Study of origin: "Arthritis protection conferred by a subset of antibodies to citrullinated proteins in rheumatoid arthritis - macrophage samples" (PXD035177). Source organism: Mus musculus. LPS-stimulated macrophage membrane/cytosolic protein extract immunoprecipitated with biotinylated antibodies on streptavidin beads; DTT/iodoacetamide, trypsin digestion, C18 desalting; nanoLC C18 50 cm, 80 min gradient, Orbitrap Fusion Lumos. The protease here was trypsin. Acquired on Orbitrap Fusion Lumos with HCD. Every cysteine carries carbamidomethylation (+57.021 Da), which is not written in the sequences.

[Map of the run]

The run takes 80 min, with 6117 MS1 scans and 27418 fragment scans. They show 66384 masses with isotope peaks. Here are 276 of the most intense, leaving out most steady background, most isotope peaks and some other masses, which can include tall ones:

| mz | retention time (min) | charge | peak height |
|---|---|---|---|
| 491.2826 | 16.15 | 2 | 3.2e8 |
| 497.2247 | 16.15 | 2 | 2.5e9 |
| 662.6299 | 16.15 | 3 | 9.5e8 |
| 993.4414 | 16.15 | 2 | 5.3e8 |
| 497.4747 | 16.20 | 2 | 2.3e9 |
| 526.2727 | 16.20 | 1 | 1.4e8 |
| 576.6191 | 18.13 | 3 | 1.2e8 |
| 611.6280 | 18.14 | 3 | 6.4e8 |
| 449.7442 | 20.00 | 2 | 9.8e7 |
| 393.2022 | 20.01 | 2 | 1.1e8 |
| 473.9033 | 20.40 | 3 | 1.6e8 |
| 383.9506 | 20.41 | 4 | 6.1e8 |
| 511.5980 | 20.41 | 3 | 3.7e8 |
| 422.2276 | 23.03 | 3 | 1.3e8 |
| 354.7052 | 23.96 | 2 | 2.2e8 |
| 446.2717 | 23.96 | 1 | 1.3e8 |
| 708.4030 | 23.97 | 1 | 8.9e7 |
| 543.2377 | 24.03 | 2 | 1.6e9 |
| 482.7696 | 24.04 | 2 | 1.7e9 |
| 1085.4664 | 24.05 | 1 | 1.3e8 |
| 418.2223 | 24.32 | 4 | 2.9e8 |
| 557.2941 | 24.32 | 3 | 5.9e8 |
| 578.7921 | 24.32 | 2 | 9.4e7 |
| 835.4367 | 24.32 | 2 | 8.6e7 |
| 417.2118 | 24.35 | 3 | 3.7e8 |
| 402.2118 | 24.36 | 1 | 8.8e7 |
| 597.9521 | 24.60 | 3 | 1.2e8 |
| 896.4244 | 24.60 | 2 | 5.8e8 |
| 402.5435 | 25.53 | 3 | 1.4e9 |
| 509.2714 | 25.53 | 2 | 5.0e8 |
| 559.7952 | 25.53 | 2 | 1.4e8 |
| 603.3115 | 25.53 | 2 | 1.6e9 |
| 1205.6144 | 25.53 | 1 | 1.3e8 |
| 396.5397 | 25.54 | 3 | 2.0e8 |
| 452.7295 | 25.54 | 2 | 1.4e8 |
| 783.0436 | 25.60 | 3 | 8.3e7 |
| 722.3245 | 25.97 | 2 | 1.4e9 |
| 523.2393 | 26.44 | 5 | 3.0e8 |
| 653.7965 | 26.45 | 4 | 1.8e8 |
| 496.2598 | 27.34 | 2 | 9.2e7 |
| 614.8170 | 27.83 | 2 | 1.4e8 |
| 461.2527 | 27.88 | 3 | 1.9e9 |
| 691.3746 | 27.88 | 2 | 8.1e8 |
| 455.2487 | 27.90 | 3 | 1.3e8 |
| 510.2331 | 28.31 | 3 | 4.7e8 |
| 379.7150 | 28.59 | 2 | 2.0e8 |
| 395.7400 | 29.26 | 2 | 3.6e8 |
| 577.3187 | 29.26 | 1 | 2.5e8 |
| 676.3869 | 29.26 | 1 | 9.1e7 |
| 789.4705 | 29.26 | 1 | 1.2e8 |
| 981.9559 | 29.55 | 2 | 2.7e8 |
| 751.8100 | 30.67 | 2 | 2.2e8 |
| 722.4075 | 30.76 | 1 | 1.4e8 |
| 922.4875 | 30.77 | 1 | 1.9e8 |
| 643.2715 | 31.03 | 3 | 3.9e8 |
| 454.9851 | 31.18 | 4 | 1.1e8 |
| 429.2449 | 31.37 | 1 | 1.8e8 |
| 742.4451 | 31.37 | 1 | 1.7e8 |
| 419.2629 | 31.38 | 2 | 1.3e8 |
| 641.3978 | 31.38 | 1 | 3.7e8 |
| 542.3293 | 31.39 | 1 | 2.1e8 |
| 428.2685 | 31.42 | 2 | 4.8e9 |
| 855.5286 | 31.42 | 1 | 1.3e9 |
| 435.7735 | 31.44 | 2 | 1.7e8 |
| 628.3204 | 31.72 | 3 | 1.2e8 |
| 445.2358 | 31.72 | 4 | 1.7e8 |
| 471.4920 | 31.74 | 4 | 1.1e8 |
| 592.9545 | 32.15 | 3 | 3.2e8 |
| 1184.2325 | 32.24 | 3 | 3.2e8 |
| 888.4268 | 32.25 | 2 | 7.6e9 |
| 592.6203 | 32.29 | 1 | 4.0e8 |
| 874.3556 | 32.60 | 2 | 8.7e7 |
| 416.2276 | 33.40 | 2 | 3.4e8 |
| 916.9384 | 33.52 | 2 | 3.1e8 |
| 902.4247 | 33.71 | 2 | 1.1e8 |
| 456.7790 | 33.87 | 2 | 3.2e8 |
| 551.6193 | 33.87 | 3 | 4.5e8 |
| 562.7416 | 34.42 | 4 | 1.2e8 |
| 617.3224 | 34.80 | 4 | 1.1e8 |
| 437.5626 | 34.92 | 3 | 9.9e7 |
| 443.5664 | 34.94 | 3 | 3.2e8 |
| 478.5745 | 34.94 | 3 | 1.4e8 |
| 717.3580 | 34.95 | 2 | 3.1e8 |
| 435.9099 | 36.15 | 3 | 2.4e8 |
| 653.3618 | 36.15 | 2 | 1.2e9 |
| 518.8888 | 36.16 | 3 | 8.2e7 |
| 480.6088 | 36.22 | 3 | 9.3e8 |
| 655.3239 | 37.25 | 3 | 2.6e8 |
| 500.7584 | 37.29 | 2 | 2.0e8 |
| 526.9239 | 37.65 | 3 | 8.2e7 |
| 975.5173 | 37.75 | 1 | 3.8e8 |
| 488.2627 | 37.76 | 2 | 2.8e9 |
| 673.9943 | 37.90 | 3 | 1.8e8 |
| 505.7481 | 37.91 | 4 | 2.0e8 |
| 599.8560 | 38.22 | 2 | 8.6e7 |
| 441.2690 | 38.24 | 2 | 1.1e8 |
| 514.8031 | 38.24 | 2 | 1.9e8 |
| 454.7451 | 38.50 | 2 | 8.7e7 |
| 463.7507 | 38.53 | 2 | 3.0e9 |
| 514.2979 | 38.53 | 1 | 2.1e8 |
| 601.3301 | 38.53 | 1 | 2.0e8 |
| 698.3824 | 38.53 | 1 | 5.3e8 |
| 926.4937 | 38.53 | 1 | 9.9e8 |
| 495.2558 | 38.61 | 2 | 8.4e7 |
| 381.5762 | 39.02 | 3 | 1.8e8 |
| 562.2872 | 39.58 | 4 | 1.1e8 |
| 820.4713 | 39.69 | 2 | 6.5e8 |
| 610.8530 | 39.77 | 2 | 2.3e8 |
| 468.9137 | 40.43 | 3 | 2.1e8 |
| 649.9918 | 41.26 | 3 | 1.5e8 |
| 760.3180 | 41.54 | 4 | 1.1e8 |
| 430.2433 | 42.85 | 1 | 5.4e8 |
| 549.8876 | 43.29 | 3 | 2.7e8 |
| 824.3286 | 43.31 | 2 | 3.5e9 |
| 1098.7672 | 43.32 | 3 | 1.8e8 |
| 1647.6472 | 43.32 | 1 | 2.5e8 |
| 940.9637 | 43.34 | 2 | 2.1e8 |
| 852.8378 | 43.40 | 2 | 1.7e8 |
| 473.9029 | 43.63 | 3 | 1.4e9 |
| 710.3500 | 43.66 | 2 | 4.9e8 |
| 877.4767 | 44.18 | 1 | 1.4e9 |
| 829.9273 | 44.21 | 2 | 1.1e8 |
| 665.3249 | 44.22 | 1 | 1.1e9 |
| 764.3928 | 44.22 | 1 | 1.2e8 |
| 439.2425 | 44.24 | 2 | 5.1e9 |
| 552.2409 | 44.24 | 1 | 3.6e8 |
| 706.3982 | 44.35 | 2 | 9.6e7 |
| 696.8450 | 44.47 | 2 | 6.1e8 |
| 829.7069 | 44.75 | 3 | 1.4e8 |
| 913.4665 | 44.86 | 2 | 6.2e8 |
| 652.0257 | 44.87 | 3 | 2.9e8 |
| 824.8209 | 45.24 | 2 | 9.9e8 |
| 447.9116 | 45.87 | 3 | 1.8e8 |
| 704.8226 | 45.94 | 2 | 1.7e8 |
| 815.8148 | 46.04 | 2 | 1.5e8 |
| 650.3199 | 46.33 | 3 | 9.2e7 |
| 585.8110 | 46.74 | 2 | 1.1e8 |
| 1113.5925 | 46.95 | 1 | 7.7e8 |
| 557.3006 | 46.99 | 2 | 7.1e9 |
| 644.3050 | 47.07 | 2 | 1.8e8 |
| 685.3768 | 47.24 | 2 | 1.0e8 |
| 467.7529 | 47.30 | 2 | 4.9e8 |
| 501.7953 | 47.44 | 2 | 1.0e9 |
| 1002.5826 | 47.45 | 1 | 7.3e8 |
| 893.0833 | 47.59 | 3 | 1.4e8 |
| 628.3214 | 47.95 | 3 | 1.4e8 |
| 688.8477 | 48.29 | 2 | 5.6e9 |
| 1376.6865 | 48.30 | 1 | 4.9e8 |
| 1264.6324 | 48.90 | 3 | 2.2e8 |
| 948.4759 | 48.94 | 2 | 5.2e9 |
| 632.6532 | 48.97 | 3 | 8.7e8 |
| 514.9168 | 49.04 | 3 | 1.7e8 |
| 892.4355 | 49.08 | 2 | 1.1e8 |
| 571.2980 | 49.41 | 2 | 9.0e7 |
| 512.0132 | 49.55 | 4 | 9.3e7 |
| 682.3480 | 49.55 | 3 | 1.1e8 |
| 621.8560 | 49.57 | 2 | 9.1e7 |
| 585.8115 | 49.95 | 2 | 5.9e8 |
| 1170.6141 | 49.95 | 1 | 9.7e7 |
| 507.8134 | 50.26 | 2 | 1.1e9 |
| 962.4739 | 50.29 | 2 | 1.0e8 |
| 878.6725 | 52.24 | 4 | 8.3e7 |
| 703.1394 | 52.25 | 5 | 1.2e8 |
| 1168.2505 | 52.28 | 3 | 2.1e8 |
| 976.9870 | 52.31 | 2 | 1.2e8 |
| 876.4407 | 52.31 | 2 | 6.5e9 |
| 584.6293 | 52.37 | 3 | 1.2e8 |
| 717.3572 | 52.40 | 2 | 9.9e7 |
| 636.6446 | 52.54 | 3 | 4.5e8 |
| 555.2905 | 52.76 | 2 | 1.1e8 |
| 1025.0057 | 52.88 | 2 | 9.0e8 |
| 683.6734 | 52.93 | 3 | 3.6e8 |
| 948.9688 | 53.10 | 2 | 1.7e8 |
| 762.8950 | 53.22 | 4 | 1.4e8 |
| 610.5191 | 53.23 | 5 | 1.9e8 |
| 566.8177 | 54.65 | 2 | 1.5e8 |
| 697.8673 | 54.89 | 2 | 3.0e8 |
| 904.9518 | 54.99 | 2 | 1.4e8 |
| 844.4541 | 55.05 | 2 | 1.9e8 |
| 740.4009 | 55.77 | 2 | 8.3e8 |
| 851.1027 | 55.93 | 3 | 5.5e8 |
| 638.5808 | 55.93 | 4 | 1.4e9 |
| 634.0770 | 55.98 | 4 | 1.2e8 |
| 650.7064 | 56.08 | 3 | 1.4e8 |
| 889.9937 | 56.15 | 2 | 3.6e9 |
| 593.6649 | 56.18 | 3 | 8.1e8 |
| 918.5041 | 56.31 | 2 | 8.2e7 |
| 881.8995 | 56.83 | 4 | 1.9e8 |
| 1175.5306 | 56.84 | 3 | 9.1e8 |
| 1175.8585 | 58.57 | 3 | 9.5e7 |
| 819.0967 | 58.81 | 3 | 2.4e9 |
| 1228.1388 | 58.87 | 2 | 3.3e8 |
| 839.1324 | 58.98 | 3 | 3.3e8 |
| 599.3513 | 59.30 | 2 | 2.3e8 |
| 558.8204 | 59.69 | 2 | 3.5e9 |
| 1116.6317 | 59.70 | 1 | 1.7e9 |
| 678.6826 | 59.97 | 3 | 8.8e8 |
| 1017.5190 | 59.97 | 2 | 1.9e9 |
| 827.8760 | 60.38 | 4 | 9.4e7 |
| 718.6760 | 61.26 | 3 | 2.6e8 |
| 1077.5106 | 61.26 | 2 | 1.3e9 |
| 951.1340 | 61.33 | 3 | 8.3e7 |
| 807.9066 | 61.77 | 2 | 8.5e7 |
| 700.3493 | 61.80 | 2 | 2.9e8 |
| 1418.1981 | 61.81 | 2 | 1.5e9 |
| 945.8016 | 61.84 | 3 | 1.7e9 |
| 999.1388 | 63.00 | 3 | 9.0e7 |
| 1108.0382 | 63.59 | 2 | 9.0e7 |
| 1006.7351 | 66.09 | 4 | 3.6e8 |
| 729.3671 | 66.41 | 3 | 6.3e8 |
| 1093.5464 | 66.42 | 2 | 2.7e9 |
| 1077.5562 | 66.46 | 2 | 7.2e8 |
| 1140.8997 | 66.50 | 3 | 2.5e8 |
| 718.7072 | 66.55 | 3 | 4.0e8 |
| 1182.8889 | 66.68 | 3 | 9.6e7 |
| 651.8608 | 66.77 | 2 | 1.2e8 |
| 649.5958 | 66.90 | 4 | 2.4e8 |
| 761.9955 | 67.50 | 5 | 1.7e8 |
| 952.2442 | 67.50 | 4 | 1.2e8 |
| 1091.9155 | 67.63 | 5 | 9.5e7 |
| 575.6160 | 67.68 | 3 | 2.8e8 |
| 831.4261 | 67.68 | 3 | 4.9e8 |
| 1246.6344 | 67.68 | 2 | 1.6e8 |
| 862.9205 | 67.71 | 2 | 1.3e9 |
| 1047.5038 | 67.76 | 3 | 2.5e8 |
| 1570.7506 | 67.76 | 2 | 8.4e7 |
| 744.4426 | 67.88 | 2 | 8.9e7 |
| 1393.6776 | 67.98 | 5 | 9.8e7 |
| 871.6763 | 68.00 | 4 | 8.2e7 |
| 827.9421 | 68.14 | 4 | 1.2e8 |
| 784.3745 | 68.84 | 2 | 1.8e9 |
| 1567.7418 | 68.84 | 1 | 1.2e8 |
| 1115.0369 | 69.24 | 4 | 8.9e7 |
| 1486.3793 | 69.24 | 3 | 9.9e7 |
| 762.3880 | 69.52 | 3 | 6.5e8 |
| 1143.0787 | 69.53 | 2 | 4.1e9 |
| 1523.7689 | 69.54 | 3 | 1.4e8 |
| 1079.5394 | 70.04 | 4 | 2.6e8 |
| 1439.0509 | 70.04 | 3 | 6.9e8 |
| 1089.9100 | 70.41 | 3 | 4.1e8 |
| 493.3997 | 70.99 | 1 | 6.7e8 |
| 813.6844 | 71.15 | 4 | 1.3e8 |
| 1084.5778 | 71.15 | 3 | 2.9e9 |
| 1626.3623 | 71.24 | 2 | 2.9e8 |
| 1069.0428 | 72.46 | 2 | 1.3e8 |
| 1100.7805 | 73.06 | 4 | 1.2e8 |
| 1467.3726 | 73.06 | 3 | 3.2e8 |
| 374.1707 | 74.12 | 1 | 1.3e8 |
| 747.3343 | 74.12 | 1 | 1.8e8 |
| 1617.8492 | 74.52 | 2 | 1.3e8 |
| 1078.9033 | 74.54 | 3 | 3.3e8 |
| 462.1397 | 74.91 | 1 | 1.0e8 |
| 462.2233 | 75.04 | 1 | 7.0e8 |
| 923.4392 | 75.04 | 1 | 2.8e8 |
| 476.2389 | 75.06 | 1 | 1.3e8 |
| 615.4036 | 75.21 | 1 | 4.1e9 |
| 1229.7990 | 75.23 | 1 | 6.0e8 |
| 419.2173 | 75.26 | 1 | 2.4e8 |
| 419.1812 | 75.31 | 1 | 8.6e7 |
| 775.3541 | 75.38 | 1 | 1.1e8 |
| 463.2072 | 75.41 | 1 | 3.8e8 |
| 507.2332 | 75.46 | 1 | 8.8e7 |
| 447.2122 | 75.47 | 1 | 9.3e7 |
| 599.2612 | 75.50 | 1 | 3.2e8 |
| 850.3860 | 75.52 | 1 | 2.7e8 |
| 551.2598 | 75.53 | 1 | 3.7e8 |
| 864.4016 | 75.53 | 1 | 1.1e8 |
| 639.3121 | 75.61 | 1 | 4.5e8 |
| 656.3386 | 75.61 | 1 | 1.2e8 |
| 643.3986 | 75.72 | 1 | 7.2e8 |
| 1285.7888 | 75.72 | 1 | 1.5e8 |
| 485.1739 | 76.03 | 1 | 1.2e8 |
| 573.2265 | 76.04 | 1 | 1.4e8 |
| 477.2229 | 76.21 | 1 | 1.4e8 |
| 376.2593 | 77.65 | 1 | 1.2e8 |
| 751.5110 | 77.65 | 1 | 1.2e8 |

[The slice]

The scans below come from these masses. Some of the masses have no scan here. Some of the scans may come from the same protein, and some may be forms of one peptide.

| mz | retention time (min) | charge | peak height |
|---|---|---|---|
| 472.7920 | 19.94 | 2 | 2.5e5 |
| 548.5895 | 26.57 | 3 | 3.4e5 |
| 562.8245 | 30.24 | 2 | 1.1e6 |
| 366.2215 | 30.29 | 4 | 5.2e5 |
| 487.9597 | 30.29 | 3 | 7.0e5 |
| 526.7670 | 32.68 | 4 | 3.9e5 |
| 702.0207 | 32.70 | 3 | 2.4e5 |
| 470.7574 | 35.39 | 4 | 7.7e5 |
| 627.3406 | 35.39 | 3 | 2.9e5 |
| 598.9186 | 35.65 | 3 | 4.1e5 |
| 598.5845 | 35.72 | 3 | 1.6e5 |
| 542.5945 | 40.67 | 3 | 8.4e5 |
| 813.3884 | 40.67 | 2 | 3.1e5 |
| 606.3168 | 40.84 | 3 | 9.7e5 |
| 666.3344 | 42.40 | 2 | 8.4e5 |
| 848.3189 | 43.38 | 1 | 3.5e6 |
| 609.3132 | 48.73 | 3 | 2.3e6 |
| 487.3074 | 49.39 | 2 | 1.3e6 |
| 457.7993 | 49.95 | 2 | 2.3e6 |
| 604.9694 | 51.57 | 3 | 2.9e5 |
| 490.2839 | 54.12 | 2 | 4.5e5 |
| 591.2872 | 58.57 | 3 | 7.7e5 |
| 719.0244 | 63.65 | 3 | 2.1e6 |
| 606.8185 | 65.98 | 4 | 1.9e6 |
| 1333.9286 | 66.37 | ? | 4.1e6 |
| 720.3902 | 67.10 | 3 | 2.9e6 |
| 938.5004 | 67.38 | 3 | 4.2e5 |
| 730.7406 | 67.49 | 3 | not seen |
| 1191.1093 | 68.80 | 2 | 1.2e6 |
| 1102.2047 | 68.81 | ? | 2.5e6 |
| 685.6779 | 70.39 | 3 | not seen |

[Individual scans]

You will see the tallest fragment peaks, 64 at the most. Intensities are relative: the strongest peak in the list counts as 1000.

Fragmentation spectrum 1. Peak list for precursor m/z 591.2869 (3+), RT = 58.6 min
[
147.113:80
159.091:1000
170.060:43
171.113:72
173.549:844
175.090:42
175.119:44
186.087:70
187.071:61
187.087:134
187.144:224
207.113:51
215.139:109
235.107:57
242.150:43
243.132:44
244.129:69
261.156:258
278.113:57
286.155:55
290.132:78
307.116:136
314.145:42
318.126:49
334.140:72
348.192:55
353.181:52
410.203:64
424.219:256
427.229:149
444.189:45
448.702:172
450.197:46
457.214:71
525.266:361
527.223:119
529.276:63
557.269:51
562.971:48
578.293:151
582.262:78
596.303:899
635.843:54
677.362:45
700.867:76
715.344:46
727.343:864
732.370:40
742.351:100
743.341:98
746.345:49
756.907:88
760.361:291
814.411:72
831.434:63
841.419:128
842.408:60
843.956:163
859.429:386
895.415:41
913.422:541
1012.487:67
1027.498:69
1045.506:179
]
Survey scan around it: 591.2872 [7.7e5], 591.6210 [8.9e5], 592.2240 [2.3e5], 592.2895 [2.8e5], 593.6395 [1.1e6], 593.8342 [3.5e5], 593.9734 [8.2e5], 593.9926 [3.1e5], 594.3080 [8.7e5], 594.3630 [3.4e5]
What it could be:
1) LGAGQFGEVWMATYNK (0.99)
From: Tyrosine-protein kinase HCK (Hck, P08103)
Fragment annotation: y1 147.113, y2 261.156, y3 424.219, y4 525.266, y5 596.303, y6 727.343, y7 913.422, y7(2+) 457.214, y8 1012.487, b2 171.113, b3 242.150, b5 427.229, b8 760.361, b9 859.429, b10 1045.506, y2-17 244.129, y5-18 578.293, y7-18 895.415, y7-17(2+) 448.702, b5-17 410.203, b6-17 557.269, b8-18 742.351, b8-17 743.341, b9-18 841.419, b9-17 842.408, b10-18 1027.498, a8 732.370, a9 831.434, int GQ 186.087, int GE 187.071, int YN 278.113, int VW 286.155, int WM-28 290.132, int GAGQ 314.145, int WM 318.126, int FGE 334.140, int ATYN 450.197, Imm-W 159.091

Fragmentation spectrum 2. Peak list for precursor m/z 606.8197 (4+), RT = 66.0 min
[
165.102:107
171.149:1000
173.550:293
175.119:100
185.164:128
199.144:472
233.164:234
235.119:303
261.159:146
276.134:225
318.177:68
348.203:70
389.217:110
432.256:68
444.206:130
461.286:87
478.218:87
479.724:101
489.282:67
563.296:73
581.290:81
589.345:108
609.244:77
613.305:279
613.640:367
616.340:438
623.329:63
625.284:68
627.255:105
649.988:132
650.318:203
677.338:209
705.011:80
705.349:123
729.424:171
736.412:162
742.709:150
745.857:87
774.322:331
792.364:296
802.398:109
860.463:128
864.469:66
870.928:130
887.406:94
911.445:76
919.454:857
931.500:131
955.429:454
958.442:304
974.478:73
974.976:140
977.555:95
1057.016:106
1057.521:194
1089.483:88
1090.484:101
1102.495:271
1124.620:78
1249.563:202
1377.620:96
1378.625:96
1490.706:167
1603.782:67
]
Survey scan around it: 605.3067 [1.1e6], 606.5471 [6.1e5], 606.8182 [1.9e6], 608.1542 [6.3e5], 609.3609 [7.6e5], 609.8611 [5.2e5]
What it could be:
1) VVIFQPHILQFFYDNMKER (0.99)
From: Protein mono-ADP-ribosyltransferase PARP14 (Parp14, Q2EMV9)
Fragment annotation: y1 175.119, y3 432.256, y4 563.296, y5 677.338, y6 792.364, y7 955.429, y7(2+) 478.218, y8 1102.495, y9 1249.563, y9(2+) 625.284, y10 1377.620, y11 1490.706, y11(2+) 745.857, y12 1603.782, y12(2+) 802.398, y13(2+) 870.928, y14(2+) 919.454, y14(3+) 613.305, y16(2+) 1057.016, y16(3+) 705.011, y17(3+) 742.709, b2 199.144, y15-18(2+) 974.478, y15-17(2+) 974.976, a2 171.149, int IF-28 233.164, int PH 235.119, int IF 261.159, int FQ 276.134, int PHI 348.203, int IFQ 389.217, int PHIL 461.286, int PHILQ 589.345, int PHILQF 736.412, y14(3+) 13C 613.640, y16(3+) 13C 705.349, y16(2+) 13C 1057.521, y10 13C 1378.625
Probably mixed in: HGMEATFLAMLGLQGNK, charge 3, m/z 606.64; its peaks: y3 318.177, y6 616.340, b6 627.255, y7 729.424, b7 774.322, y8 860.463, b8 887.406, y9 931.500, b9 958.442, b10 1089.483

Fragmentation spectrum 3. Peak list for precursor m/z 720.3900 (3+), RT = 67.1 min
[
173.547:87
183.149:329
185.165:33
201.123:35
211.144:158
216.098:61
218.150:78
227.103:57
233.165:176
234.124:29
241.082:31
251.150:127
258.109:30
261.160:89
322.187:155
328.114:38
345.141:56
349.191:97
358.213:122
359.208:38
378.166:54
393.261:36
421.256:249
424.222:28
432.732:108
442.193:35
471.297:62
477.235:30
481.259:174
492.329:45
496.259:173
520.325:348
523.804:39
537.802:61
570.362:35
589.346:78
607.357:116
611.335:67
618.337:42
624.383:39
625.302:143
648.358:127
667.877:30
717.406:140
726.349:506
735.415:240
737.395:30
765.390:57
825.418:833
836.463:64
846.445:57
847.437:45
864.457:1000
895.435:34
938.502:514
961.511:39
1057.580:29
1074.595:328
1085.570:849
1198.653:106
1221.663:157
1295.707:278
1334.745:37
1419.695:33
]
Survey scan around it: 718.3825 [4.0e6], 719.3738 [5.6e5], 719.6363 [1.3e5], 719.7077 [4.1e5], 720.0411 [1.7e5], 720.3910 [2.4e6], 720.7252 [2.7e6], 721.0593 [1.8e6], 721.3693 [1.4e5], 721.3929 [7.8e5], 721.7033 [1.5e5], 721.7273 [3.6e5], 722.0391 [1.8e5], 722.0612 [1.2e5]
What it could be:
1) LHAVVSQEPIFIVTEFMAK (0.99)
From: Tyrosine-protein kinase HCK (Hck, P08103)
Fragment annotation: y2 218.150, y3 349.191, y4 496.259, y5 625.302, y6 726.349, y7 825.418, y8 938.502, y9 1085.570, y10 1198.653, y11 1295.707, y11(2+) 648.358, b2 251.150, b3 322.187, b4 421.256, b5 520.325, b6 607.357, b7 735.415, b8 864.457, b8(2+) 432.732, b9 961.511, b9(2+) 481.259, b10 1074.595, b10(2+) 537.802, b11 1221.663, b11(2+) 611.335, b12 1334.745, b12(2+) 667.877, b13(2+) 717.406, y2-17 201.123, b6-18 589.346, b7-18(2+) 359.208, b8-18 846.445, b8-17 847.437, b8-17(2+) 424.222, a4 393.261, a5 492.329, a8 836.463, int PI-28 183.149, int PI 211.144, int SQ 216.098, int EP 227.103, int IF-28 233.165, int QE 258.109, int IF 261.160, int SQE 345.141, int PIF 358.213, int TEF 378.166, int SQEP 442.193, int PIFI 471.297, int VTEF 477.235, int PIFIV 570.362

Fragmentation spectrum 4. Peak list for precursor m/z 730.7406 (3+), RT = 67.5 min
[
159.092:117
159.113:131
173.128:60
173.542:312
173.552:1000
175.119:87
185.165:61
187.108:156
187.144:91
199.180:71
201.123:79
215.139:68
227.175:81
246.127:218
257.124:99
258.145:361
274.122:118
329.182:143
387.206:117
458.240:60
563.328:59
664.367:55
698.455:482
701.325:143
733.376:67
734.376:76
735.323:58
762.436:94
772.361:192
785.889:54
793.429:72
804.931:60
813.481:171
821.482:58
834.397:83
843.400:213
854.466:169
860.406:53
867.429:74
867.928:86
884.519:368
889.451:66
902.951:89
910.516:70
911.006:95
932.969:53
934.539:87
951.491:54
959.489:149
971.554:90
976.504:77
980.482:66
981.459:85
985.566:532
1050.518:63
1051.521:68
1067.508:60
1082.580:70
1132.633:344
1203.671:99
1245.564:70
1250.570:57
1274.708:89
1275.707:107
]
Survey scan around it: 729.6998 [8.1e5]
What it could be:
1) AANILVSASLVCKIADFGLAR with an M+1 precursor (0.30)
From: Tyrosine-protein kinase HCK (Hck, P08103), if the peptide is right
Fragment annotation: y1 175.119, y5 563.328, y17(2+) 910.516, b3 257.124, b13(2+) 664.367

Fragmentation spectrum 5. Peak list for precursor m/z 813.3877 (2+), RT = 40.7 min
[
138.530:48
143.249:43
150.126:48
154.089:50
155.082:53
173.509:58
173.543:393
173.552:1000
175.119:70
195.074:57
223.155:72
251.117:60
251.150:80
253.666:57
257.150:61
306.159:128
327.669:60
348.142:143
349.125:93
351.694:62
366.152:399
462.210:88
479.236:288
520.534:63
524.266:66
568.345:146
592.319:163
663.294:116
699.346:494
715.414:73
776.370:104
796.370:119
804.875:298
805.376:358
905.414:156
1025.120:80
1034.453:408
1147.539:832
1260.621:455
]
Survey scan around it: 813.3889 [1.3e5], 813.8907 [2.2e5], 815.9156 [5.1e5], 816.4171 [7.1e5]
What it could be:
1) NNHLIEEINNEMR (0.99)
From: Protein mono-ADP-ribosyltransferase PARP14 (Parp14, Q2EMV9)
Fragment annotation: y1 175.119, y2 306.159, y5 663.294, y6 776.370, y7 905.414, y8 1034.453, y9 1147.539, y10 1260.621, y11(2+) 699.346, b3 366.152, b4 479.236, b5 592.319, b3-18 348.142, b3-17 349.125, b4-17 462.210, precursor-17(2+) 804.875, int HL-28 223.155, int HL 251.150, precursor-17(2+) 13C 805.376

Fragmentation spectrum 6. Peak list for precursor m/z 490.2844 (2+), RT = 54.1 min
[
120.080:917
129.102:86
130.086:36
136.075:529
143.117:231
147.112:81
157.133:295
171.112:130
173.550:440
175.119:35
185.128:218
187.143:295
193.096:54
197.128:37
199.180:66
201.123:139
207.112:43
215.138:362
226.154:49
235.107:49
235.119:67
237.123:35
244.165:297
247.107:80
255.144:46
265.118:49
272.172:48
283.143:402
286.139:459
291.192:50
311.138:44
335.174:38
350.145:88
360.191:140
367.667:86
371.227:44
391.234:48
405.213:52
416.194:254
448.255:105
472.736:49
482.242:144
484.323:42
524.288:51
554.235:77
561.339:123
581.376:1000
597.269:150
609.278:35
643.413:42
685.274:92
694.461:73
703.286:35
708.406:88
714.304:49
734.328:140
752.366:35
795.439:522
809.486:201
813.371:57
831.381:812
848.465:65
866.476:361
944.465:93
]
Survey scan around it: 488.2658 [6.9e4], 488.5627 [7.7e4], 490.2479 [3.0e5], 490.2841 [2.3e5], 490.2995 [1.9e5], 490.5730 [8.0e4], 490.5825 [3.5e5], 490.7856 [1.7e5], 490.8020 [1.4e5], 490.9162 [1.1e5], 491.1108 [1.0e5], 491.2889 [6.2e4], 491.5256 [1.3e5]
What it could be:
1) IASFLGFPK (0.99)
From: Protein mono-ADP-ribosyltransferase PARP14 (Parp14, Q2EMV9)
Fragment annotation: y1 147.112, y2 244.165, y3 391.234, y4 448.255, y5 561.339, y6 708.406, y7 795.439, y8 866.476, b2 185.128, y1-18 129.102, y1-17 130.086, y2-18 226.154, y8-18 848.465, a2 157.133, int SFLG 405.213, Imm-F 120.080
Probably mixed in: FYTLIPHDFGMK, charge 3, m/z 490.25; its peaks: b2 311.138, y3 335.174, y4 482.242, y5 597.269, y6 734.328, y7 831.381, y8 944.465

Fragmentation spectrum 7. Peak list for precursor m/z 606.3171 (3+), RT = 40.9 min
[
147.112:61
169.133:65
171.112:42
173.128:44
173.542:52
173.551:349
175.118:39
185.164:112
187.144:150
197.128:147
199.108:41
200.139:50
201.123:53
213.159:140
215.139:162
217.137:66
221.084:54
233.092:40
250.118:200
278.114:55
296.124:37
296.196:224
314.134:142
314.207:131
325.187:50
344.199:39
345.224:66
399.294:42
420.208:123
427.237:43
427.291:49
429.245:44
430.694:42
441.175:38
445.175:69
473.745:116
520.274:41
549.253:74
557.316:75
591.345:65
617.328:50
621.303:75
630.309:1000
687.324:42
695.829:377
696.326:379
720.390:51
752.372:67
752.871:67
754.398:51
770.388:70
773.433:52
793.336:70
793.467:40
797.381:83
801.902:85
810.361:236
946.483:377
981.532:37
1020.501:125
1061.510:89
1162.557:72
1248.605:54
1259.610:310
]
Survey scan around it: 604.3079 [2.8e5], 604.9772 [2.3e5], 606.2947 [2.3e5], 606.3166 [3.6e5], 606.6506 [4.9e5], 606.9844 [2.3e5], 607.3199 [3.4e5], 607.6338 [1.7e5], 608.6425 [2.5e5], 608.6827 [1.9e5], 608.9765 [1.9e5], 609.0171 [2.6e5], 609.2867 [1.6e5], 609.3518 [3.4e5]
What it could be:
1) LTVLMPTDPEEASASKK (0.99)
From: Protein mono-ADP-ribosyltransferase PARP14 (Parp14, Q2EMV9)
Fragment annotation: y1 147.112, y6 591.345, y7 720.390, y9 946.483, y9(2+) 473.745, y10 1061.510, y11 1162.557, y12 1259.610, y12(2+) 630.309, y13(2+) 695.829, y14(2+) 752.372, y15(2+) 801.902, b2 215.139, b3 314.207, b4 427.291, y12-18(2+) 621.303, b2-18 197.128, b3-18 296.196, a2 187.144, a4 399.294, int PT-28 171.112, int TV-28 173.128, int VL-28 185.164, int PT 199.108, int TV 201.123, int VL 213.159, int PTD-18 296.124, int PTD 314.134, int VLM 344.199, int MPTD 445.175, y13(2+) 13C 696.326, y14(2+) 13C 752.871

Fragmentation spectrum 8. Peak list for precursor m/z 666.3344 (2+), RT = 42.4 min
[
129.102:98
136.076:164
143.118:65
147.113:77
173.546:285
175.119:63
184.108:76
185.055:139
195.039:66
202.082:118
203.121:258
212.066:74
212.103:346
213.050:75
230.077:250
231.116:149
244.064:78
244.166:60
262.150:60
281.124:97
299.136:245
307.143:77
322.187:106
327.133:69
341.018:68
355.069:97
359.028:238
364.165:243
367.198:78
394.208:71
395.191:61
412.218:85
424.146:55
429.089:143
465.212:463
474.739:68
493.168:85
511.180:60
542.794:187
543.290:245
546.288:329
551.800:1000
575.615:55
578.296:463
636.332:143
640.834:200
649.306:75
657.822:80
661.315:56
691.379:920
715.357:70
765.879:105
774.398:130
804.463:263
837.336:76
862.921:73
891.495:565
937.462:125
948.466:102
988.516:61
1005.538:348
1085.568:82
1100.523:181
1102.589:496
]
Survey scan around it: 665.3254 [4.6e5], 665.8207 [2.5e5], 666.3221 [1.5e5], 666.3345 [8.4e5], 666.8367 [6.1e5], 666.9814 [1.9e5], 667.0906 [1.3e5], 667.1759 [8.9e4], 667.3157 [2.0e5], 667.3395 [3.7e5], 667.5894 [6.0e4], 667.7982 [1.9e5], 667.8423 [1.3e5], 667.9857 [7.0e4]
What it could be:
1) DNPNSILLTGCK (0.99)
From: Protein mono-ADP-ribosyltransferase PARP14 (Parp14, Q2EMV9)
Fragment annotation: y1 147.113, y2 307.143, y3 364.165, y4 465.212, y5 578.296, y6 691.379, y7 804.463, y8 891.495, y9 1005.538, y10 1102.589, y10(2+) 551.800, b2 230.077, b3 327.133, y1-18 129.102, y9-17 988.516, y10-17 1085.568, y10-18(2+) 542.794, y10-17(2+) 543.290, b2-18 212.066, b2-17 213.050, b4-17 424.146, b5-17 511.180, a2 202.082, a3 299.136, precursor-17(2+) 657.822, int NP-28 184.108, int NP 212.103, int PNSI 412.218

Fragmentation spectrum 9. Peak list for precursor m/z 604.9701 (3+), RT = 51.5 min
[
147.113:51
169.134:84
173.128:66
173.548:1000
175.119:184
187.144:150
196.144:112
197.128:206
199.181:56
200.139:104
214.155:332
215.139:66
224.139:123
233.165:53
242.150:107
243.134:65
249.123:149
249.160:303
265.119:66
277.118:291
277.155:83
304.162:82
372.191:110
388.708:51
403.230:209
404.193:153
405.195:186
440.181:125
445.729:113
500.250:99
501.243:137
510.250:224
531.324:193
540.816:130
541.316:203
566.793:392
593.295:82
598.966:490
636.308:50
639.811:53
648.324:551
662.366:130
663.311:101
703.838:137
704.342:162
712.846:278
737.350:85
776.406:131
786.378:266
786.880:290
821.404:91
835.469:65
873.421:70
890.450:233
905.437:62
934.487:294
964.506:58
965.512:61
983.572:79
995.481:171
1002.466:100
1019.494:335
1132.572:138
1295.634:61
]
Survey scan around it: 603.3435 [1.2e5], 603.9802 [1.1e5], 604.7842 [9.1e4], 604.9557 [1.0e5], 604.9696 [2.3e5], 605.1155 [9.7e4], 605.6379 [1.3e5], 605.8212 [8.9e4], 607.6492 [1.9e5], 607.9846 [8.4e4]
What it could be:
1) QLFEYLENNMKVER (0.99)
From: Protein mono-ADP-ribosyltransferase PARP14 (Parp14, Q2EMV9)
Fragment annotation: y1 175.119, y2 304.162, y3 403.230, y4 531.324, y5 662.366, y6 776.406, y6(2+) 388.708, y7 890.450, y7(2+) 445.729, y8 1019.494, y8(2+) 510.250, y9 1132.572, y9(2+) 566.793, y10 1295.634, y10(2+) 648.324, y11(2+) 712.846, y12(2+) 786.378, b2 242.150, y7-17 873.421, y8-17 1002.466, y10-17(2+) 639.811, y11-18(2+) 703.838, b2-18 224.139, b3-17 372.191, b4-18 500.250, b5-18 663.311, b7-18 905.437, a2 214.155, precursor-18(3+) 598.966, int LE-28 215.139, int LE 243.134, int FE-28 249.123, int YL-28 249.160, int FE 277.118, int YL 277.155, int FEY 440.181, y11-18(2+) 13C 704.342, y12(2+) 13C 786.880

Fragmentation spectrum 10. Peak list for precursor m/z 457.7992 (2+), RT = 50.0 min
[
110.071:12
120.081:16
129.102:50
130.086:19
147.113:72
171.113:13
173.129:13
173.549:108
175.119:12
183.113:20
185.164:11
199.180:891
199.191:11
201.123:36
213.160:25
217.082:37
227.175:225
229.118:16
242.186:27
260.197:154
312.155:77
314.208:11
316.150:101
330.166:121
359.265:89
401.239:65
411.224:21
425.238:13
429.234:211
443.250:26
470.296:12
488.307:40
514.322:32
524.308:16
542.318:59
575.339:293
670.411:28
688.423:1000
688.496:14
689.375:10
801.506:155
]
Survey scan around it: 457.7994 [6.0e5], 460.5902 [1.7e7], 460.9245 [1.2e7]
What it could be:
1) LIISEVLK (0.99)
From: Protein mono-ADP-ribosyltransferase PARP14 (Parp14, Q2EMV9)
Fragment annotation: y1 147.113, y2 260.197, y3 359.265, y4 488.307, y5 575.339, y6 688.423, y7 801.506, b2 227.175, y1-18 129.102, y1-17 130.086, y2-18 242.186, y4-18 470.296, y6-18 670.411, a2 199.180, int IS-28 173.129, int IS-18 183.113, int VL-28 185.164, int IS 201.123, int VL 213.160, int SE 217.082, int EV 229.118, int ISE-18 312.155, int IIS 314.208, int SEV 316.150, int ISE 330.166, int ISEV 429.234, int IISE 443.250

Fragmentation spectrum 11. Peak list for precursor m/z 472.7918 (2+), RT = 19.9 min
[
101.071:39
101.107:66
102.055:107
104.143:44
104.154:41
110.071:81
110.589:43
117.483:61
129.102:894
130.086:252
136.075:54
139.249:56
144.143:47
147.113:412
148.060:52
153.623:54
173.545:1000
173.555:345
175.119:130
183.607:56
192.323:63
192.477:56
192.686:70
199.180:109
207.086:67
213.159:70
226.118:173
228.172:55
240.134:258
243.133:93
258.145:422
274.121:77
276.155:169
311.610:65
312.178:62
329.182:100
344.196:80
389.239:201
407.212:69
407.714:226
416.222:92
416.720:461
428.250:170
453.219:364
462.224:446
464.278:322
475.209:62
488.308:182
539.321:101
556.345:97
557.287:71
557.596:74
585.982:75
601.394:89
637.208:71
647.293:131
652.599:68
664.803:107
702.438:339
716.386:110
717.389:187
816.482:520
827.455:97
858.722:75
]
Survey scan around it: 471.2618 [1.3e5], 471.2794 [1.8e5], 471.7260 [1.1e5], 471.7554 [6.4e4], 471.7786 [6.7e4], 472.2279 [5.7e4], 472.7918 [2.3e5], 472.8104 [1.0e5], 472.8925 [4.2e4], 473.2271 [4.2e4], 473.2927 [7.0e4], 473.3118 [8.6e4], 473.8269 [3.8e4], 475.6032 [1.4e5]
What it could be:
1) KNTLVLEK (0.99)
From: Protein mono-ADP-ribosyltransferase PARP14 (Parp14, Q2EMV9)
Fragment annotation: y1 147.113, y2 276.155, y3 389.239, y4 488.308, y5 601.394, y6 702.438, y7 816.482, b3 344.196, b5 556.345, y1-18 129.102, y1-17 130.086, y2-18 258.145, b2-17 226.118, b5-17 539.321, a1 101.107, precursor-17(2+) 464.278, int NTL 329.182, int NTLV 428.250, Imm-E 102.055

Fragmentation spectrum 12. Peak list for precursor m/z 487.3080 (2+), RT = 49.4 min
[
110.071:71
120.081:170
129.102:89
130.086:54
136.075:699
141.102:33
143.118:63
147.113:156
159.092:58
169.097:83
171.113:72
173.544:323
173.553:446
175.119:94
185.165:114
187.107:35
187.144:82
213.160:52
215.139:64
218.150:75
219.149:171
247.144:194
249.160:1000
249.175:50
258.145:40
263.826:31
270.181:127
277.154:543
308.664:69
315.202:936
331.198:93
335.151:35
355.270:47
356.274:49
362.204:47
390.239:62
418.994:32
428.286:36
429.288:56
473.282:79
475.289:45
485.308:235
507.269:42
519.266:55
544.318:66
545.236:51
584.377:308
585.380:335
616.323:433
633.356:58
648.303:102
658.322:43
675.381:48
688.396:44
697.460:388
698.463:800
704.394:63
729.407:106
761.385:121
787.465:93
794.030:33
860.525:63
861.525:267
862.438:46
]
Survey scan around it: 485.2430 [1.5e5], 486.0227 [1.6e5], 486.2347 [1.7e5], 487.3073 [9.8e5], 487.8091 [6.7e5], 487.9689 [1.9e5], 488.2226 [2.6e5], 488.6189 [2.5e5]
What it could be:
1) IYLVGLPAK (0.99)
From: Protein mono-ADP-ribosyltransferase PARP14 (Parp14, Q2EMV9)
Fragment annotation: y1 147.113, y2 218.150, y3 315.202, y4 428.286, y5 485.308, y6 584.377, y7 697.460, y8 860.525, b2 277.154, b3 390.239, y1-18 129.102, y1-17 130.086, a2 249.160, int PA-28 141.102, int GL-28 143.118, int PA 169.097, int GL 171.113, int LV-28 185.165, int LV 213.160, int LVG 270.181, Imm-Y 136.075

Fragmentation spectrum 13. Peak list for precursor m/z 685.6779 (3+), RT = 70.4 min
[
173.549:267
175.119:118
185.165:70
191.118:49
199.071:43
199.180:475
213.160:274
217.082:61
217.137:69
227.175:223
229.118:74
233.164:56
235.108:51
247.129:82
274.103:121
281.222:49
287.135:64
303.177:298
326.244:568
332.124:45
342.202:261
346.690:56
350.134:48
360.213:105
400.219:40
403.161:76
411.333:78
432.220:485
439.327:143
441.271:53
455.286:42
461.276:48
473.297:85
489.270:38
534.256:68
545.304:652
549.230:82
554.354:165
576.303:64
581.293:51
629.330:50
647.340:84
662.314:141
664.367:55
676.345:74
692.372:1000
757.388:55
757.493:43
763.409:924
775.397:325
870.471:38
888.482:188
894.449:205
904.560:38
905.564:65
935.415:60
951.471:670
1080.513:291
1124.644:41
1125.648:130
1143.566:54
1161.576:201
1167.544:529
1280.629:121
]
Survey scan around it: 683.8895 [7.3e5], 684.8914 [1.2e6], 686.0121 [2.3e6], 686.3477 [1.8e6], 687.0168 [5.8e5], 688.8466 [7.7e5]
What it could be:
1) LIDFSAQISEGMAFIEQR (0.99)
From: Tyrosine-protein kinase HCK (Hck, P08103)
Fragment annotation: y1 175.119, y2 303.177, y3 432.220, y4 545.304, y5 692.372, y5(2+) 346.690, y6 763.409, y7 894.449, y8 951.471, y9 1080.513, y10 1167.544, y11 1280.629, b2 227.175, b3 342.202, b4 489.270, b5 576.303, b6 647.340, b7 775.397, b8 888.482, b11 1161.576, b6-18 629.330, b7-18 757.388, b8-18 870.471, b11-18 1143.566, a2 199.180, a4 461.276, int SE-18 199.071, int SE 217.082, int ID 229.118, int FS 235.108, int SEG 274.103, int SAQ 287.135, int DFS-18 332.124, int DFS 350.134, int SAQI 400.219

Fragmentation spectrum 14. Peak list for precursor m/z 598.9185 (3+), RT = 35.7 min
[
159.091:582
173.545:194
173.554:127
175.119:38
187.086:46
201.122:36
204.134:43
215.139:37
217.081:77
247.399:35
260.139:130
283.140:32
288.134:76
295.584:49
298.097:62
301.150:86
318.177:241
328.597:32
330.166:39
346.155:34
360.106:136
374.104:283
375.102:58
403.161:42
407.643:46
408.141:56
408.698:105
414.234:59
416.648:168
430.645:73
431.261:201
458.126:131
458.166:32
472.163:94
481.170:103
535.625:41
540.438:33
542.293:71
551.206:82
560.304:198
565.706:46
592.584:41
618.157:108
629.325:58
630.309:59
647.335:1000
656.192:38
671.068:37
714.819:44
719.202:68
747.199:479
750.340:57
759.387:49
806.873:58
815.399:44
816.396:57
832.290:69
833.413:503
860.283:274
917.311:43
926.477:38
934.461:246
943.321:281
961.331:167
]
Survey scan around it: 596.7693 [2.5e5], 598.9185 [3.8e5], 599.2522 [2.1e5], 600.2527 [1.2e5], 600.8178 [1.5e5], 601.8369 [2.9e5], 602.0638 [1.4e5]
What it could be:
1) CCHCELTWSEINGK with an M+1 precursor (0.99)
From: Protein mono-ADP-ribosyltransferase PARP14 (Parp14, Q2EMV9)
Fragment annotation: y2 204.134, y3 318.177, y4 431.261, y5 560.304, y6 647.335, y7 833.413, y8 934.461, b3 458.126, b4 618.157, b5 747.199, b5(2+) 374.104, b6 860.283, b6(2+) 430.645, b7 961.331, b7(2+) 481.170, y3-17 301.150, y4-17 414.234, y5-18 542.293, y6-18 629.325, y6-17 630.309, y7-18 815.399, y7-17(2+) 408.698, b7-18 943.321, b7-18(2+) 472.163, a5 719.202, a6 832.290, precursor-18(3+) 592.584, int LT 215.139, int SE 217.081, int TW-28 260.139, int TW 288.134, int CH 298.097, int SEI 330.166, int CEL 403.161, Imm-W 159.091, y7-18 13C 816.396

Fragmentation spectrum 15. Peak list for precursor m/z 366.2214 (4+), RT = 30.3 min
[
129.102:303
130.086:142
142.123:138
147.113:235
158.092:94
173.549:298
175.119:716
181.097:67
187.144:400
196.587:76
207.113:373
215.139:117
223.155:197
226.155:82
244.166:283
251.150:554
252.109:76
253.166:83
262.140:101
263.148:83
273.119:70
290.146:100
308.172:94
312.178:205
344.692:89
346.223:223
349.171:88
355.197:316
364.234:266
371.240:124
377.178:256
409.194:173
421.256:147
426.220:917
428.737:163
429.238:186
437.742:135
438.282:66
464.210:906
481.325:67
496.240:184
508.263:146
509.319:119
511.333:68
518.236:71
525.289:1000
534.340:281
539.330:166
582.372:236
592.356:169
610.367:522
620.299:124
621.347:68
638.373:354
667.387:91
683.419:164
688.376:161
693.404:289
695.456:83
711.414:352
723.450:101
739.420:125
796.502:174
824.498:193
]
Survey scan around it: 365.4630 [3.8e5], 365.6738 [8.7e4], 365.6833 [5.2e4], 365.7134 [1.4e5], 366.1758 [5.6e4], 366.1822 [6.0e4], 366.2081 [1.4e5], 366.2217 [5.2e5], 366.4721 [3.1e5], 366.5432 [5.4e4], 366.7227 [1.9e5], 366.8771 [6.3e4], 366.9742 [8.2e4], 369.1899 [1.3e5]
What it could be:
1) LTIRPAATLVNHR (0.99)
From: Protein mono-ADP-ribosyltransferase PARP14 (Parp14, Q2EMV9)
Fragment annotation: y1 175.119, y2 312.178, y3 426.220, y4 525.289, y4(2+) 263.148, y5 638.373, y6 739.420, b2 215.139, b7 723.450, b8 824.498, y1-17 158.092, y3-17 409.194, y4-17 508.263, y5-17 621.347, a2 187.144, a7 695.456, a8 796.502, int TIR 371.240, int IRPA 438.282

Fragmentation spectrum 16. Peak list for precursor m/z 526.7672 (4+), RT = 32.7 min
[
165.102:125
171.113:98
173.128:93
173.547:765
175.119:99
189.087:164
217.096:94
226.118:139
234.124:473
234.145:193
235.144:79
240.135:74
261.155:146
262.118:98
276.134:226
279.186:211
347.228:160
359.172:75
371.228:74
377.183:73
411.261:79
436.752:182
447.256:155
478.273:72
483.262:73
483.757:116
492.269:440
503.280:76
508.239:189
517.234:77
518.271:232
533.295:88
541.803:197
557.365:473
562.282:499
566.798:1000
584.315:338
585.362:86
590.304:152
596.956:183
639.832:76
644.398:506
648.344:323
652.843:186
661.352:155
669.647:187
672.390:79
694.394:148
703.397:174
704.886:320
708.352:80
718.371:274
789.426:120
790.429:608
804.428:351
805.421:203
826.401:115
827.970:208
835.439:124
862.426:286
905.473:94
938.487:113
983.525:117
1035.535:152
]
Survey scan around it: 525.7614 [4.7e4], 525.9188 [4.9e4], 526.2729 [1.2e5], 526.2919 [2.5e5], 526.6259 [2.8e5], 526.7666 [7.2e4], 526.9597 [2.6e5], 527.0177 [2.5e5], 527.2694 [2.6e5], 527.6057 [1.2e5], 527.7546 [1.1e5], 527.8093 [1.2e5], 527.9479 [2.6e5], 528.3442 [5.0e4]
What it could be:
1) KIEHTVFQVCGSGVDSVNK (0.99)
From: Protein mono-ADP-ribosyltransferase PARP14 (Parp14, Q2EMV9)
Fragment annotation: y2 261.155, y4 447.256, y5 562.282, y6 661.352, y7 718.371, y9 862.426, b3 371.228, b8 983.525, b8(2+) 492.269, b9(2+) 541.803, b8-18(2+) 483.262, b8-17(2+) 483.757, b9-17(2+) 533.295

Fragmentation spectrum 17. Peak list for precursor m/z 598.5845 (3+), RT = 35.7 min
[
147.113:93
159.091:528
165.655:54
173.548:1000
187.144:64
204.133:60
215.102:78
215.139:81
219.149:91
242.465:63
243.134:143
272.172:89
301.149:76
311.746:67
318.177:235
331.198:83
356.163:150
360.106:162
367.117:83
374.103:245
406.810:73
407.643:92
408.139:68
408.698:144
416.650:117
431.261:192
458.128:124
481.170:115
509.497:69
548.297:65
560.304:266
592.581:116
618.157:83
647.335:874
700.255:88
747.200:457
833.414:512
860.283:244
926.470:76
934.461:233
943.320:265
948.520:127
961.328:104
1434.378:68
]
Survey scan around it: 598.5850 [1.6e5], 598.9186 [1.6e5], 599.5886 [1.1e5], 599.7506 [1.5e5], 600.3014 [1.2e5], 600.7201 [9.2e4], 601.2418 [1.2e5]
What it could be:
1) CCHCELTWSEINGK (0.99)
From: Protein mono-ADP-ribosyltransferase PARP14 (Parp14, Q2EMV9)
Fragment annotation: y1 147.113, y2 204.133, y3 318.177, y4 431.261, y5 560.304, y6 647.335, y7 833.414, y8 934.461, b3 458.128, b4 618.157, b5 747.200, b5(2+) 374.103, b6 860.283, b7 961.328, b7(2+) 481.170, y3-17 301.149, y7-17(2+) 408.698, b7-18 943.320, precursor-18(3+) 592.581, int LT-28 187.144, int LT 215.139, int EL 243.134, Imm-W 159.091

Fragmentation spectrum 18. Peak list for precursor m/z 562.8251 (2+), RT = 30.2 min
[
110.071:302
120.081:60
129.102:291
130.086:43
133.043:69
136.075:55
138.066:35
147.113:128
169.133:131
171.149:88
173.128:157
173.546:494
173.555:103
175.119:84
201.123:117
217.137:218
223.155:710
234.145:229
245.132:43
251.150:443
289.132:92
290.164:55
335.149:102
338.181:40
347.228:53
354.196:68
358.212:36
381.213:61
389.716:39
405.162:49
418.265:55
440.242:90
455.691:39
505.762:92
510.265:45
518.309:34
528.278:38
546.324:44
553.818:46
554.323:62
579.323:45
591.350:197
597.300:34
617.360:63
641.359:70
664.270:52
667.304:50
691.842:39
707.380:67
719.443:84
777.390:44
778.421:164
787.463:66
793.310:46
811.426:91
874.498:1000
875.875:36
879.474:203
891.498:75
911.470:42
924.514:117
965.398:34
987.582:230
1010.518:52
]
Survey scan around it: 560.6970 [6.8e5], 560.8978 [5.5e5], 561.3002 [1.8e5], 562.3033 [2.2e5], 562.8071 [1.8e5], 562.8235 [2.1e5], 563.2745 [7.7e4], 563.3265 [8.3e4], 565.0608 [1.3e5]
What it could be:
1) HISGLAQALSK (0.99)
From: Protein mono-ADP-ribosyltransferase PARP14 (Parp14, Q2EMV9)
Fragment annotation: y1 147.113, y2 234.145, y3 347.228, y4 418.265, y5 546.324, y6 617.360, y8 787.463, y9 874.498, y10 987.582, b2 251.150, b3 338.181, b6 579.323, b6(2+) 290.164, b7 707.380, b7(2+) 354.196, b8 778.421, b8(2+) 389.716, b9 891.498, y1-18 129.102, y1-17 130.086, a2 223.155, precursor-18(2+) 553.818, int IS-28 173.128, int IS 201.123, Imm-H 110.071, precursor-18(2+) 13C 554.323

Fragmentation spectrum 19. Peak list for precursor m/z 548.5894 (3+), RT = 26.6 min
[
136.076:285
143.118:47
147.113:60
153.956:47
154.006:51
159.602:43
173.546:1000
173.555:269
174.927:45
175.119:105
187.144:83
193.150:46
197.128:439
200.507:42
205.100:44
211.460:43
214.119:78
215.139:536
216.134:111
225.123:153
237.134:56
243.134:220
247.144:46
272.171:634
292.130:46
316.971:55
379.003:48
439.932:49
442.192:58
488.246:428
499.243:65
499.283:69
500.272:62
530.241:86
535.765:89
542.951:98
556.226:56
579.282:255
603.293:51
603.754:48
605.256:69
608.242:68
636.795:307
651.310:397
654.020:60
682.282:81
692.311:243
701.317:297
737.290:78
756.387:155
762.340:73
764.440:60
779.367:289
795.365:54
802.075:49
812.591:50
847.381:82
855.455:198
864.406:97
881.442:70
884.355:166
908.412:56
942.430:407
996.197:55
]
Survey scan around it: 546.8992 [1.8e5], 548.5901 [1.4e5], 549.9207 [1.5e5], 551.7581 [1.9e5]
What it could be:
1) ELEDSKYQYSEPR (0.99)
From: AMP deaminase 3 (Ampd3, O08739)
Fragment annotation: y1 175.119, y2 272.171, y4 488.246, y5 651.310, y6 779.367, y7 942.430, y8(2+) 535.765, y9(2+) 579.282, y10(2+) 636.795, y11(2+) 701.317, b2 243.134, y6-17 762.340, y11-18(2+) 692.311, b2-18 225.123, b5-18 556.226, b7-18 847.381, a2 215.139, int SK 216.134, int YQ 292.130, Imm-Y 136.076

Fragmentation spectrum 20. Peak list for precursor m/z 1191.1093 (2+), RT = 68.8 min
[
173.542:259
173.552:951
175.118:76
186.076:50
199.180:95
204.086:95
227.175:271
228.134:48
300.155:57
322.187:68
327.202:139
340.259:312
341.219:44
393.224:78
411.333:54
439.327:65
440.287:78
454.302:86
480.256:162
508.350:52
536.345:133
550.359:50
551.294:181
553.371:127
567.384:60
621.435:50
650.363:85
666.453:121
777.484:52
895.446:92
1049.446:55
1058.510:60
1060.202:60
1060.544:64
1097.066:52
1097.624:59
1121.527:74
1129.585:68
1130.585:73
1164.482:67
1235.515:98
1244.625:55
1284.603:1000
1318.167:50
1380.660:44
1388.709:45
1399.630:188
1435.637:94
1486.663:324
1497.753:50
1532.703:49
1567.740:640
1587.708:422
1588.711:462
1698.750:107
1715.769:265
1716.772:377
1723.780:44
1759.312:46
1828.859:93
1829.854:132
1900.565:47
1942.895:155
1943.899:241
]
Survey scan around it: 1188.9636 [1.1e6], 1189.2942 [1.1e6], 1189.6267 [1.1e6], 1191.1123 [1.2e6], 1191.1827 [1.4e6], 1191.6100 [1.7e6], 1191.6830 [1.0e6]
What it could be:
1) LLLVNLQTSDPEYNMVASAFR (0.99)
From: Protein mono-ADP-ribosyltransferase PARP14 (Parp14, Q2EMV9)
Fragment annotation: y1 175.118, y2 322.187, y3 393.224, y4 480.256, y5 551.294, y6 650.363, y8 895.446, y9 1058.510, y11 1284.603, y12 1399.630, y13 1486.663, y14 1587.708, y15 1715.769, y16 1828.859, y17 1942.895, b2 227.175, b3 340.259, b4 439.327, b5 553.371, b6 666.453, b10 1097.624, y15-17 1698.750, b5-17 536.345, b7-17 777.484, a2 199.180, a4 411.333, int NL 228.134, int LVN 327.202, int LLVN 440.287, y14 13C 1588.711, y15 13C 1716.772, y16 13C 1829.854, y17 13C 1943.899

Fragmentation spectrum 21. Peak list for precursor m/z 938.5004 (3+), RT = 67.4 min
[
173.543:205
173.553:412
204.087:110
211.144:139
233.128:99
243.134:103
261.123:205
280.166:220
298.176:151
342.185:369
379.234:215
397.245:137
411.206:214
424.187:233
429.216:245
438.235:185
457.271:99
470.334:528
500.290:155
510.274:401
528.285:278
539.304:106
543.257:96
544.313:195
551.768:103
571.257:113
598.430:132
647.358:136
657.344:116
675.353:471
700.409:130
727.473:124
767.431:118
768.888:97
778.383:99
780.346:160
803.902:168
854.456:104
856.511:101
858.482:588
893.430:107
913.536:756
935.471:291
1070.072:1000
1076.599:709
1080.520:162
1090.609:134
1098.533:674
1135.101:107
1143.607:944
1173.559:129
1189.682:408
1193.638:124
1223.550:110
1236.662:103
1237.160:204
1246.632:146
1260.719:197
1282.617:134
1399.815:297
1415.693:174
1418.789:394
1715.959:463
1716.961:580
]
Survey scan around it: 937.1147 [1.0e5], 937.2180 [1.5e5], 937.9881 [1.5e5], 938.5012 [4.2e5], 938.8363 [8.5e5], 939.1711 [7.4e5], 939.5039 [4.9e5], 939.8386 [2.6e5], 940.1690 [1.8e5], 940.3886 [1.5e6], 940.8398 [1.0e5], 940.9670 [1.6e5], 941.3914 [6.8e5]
What it could be:
1) MPLSVFPYYPSLGTALYGEEKPLIK (0.95)
From: Protein mono-ADP-ribosyltransferase PARP14 (Parp14, Q2EMV9)
Fragment annotation: y4 470.334, y5 598.430, y6 727.473, y7 856.511, y8 913.536, y8(2+) 457.271, y9 1076.599, y10 1189.682, y11 1260.719, y13 1418.789, y16 1715.959, y16(2+) 858.482, y19(2+) 1070.072, y20(2+) 1143.607, y22(2+) 1236.662, b3 342.185, b4 429.216, b5 528.285, b6 675.353, b8 935.471, b9 1098.533, b11 1282.617, y20-17(2+) 1135.101, b4-18 411.206, b5-18 510.274, b6-18 657.344, b9-18 1080.520, a5 500.290, a6 647.358, int PL 211.144, int PY-28 233.128, int PY 261.123, int PLS-18 280.166, int PLS 298.176, int PLSV 397.245, int PYY 424.187, int PLSVF 544.313, int FPYY 571.257, y22(2+) 13C 1237.160, y16 13C 1716.961

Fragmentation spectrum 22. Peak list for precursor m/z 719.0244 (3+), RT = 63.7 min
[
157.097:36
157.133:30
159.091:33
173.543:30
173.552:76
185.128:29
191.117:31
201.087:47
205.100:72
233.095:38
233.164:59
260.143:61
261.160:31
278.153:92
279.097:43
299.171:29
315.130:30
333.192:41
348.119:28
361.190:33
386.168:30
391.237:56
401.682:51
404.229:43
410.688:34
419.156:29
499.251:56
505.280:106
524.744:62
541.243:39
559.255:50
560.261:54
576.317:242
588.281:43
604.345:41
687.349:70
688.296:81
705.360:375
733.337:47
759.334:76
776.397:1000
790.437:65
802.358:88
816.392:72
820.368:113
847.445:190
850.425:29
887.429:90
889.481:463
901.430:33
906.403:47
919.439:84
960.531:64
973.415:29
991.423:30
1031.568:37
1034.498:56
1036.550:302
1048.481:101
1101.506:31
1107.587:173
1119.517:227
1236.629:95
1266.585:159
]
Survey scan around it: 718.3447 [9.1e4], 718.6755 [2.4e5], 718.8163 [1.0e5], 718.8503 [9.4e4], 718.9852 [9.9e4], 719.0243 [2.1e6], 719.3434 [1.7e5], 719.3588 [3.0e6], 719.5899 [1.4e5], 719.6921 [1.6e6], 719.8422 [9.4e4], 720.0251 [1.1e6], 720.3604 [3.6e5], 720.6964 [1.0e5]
What it could be:
1) TMKPGSMSVEAFLAEANLMK (0.99)
From: Tyrosine-protein kinase HCK (Hck, P08103)
Fragment annotation: y2 278.153, y3 391.237, y4 505.280, y5 576.317, y6 705.360, y7 776.397, y8 889.481, y9 1036.550, y10 1107.587, y11 1236.629, b2 233.095, b3 361.190, b7 733.337, b8 820.368, b8(2+) 410.688, b9 919.439, b10 1048.481, b10(2+) 524.744, b11 1119.517, b11(2+) 560.261, b12 1266.585, y2-18 260.143, y6-18 687.349, b8-18 802.358, b8-18(2+) 401.682, b9-18 901.430, b11-18 1101.506, a2 205.100, a3 333.192, int LA-28 157.133, int LA 185.128, int EA 201.087, int FL-28 233.164, int FL 261.160, int ANL 299.171, int EAN 315.130, int AEAN 386.168, int PGSMSV 559.255

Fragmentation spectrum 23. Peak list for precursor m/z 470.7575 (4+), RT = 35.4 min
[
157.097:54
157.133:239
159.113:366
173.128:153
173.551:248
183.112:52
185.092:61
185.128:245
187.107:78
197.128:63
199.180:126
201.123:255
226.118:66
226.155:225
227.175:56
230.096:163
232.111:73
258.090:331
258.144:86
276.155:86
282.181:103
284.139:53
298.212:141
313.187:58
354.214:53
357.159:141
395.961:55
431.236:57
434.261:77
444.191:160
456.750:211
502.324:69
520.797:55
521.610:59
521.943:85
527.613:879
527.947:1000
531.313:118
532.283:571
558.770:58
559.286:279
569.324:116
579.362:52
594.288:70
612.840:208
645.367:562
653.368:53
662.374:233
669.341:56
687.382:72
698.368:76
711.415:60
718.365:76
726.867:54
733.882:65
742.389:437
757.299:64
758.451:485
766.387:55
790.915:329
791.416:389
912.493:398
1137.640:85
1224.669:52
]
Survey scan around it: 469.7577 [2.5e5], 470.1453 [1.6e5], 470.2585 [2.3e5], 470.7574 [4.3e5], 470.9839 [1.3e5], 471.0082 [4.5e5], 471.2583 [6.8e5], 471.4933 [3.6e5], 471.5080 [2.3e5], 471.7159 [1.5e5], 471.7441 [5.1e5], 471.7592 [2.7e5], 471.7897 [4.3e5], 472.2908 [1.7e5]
What it could be:
1) LSVPCVSPKPQKPWEK (0.99)
From: Tyrosine-protein kinase HCK (Hck, P08103)
Fragment annotation: y2 276.155, y4 559.286, y5 687.382, y7 912.493, y7(2+) 456.750, y8(2+) 520.797, y9 1137.640, y9(2+) 569.324, y10 1224.669, y10(2+) 612.840, y11(2+) 662.374, y12(2+) 742.389, y13(2+) 790.915, y13(3+) 527.613, y13(4+) 395.961, b2 201.123, y2-18 258.144, y11-18(2+) 653.368, y12-17(2+) 733.882, b2-18 183.112, b3-18 282.181, a2 173.128, int SPK 313.187, int KPQ 354.214, int VPC 357.159, int SVPC 444.191, int PKPQK 579.362, int PCVSPK 669.341, int PQKPWE 766.387, y13(3+) 13C 527.947, y13(2+) 13C 791.416

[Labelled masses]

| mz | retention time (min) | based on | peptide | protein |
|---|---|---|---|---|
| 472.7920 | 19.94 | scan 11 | KNTLVLEK | Parp14 |
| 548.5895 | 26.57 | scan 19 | ELEDSKYQYSEPR | Ampd3 |
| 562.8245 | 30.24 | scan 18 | HISGLAQALSK | Parp14 |
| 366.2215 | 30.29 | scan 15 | LTIRPAATLVNHR | Parp14 |
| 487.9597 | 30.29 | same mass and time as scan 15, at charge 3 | LTIRPAATLVNHR | Parp14 |
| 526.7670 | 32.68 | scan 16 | KIEHTVFQVCGSGVDSVNK | Parp14 |
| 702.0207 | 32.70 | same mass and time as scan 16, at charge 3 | KIEHTVFQVCGSGVDSVNK | Parp14 |
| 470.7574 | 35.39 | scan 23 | LSVPCVSPKPQKPWEK | Hck |
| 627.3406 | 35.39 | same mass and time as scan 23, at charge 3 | LSVPCVSPKPQKPWEK | Hck |
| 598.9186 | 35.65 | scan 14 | CCHCELTWSEINGK with an M+1 precursor | Parp14 |
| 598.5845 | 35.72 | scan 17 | CCHCELTWSEINGK | Parp14 |
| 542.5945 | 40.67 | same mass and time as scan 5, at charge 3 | NNHLIEEINNEMR | Parp14 |
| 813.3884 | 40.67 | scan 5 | NNHLIEEINNEMR | Parp14 |
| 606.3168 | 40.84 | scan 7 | LTVLMPTDPEEASASKK | Parp14 |
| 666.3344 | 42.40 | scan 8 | DNPNSILLTGCK | Parp14 |
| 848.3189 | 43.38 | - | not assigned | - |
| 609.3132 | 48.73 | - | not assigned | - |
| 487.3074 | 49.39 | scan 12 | IYLVGLPAK | Parp14 |
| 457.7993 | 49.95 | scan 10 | LIISEVLK | Parp14 |
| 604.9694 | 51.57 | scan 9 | QLFEYLENNMKVER | Parp14 |
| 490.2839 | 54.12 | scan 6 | IASFLGFPK | Parp14 |
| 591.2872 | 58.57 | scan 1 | LGAGQFGEVWMATYNK | Hck |
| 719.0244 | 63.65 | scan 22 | TMKPGSMSVEAFLAEANLMK | Hck |
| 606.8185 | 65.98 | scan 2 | VVIFQPHILQFFYDNMKER | Parp14 |
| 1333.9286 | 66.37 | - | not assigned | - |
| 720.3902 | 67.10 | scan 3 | LHAVVSQEPIFIVTEFMAK | Hck |
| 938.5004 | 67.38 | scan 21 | MPLSVFPYYPSLGTALYGEEKPLIK | Parp14 |
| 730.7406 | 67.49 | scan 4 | AANILVSASLVCKIADFGLAR with an M+1 precursor (only a guess) | Hck, if the peptide is right |
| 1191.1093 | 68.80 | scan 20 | LLLVNLQTSDPEYNMVASAFR | Parp14 |
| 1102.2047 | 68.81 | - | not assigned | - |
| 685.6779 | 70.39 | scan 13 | LIDFSAQISEGMAFIEQR | Hck |

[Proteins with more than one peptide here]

- Scans 1, 3, 13, 22 and 23: 5 peptides of Tyrosine-protein kinase HCK (Hck, P08103). These scans cover residues 235-250, 266-281, 289-308, 318-336 and 356-373 of its 524 residues. Scan 4 may belong here too.
- Scans 2, 5, 6, 7, 8, 9, 10, 11, 12, 14, 15, 16, 17, 18, 20 and 21: 15 peptides of Protein mono-ADP-ribosyltransferase PARP14 (Parp14, Q2EMV9). These scans cover residues 85-101, 292-316, 336-375, 658-671, 707-718, 840-850, 968-976, 1159-1166, 1379-1397, 1417-1425, 1431-1457 and 1633-1653 of its 1817 residues.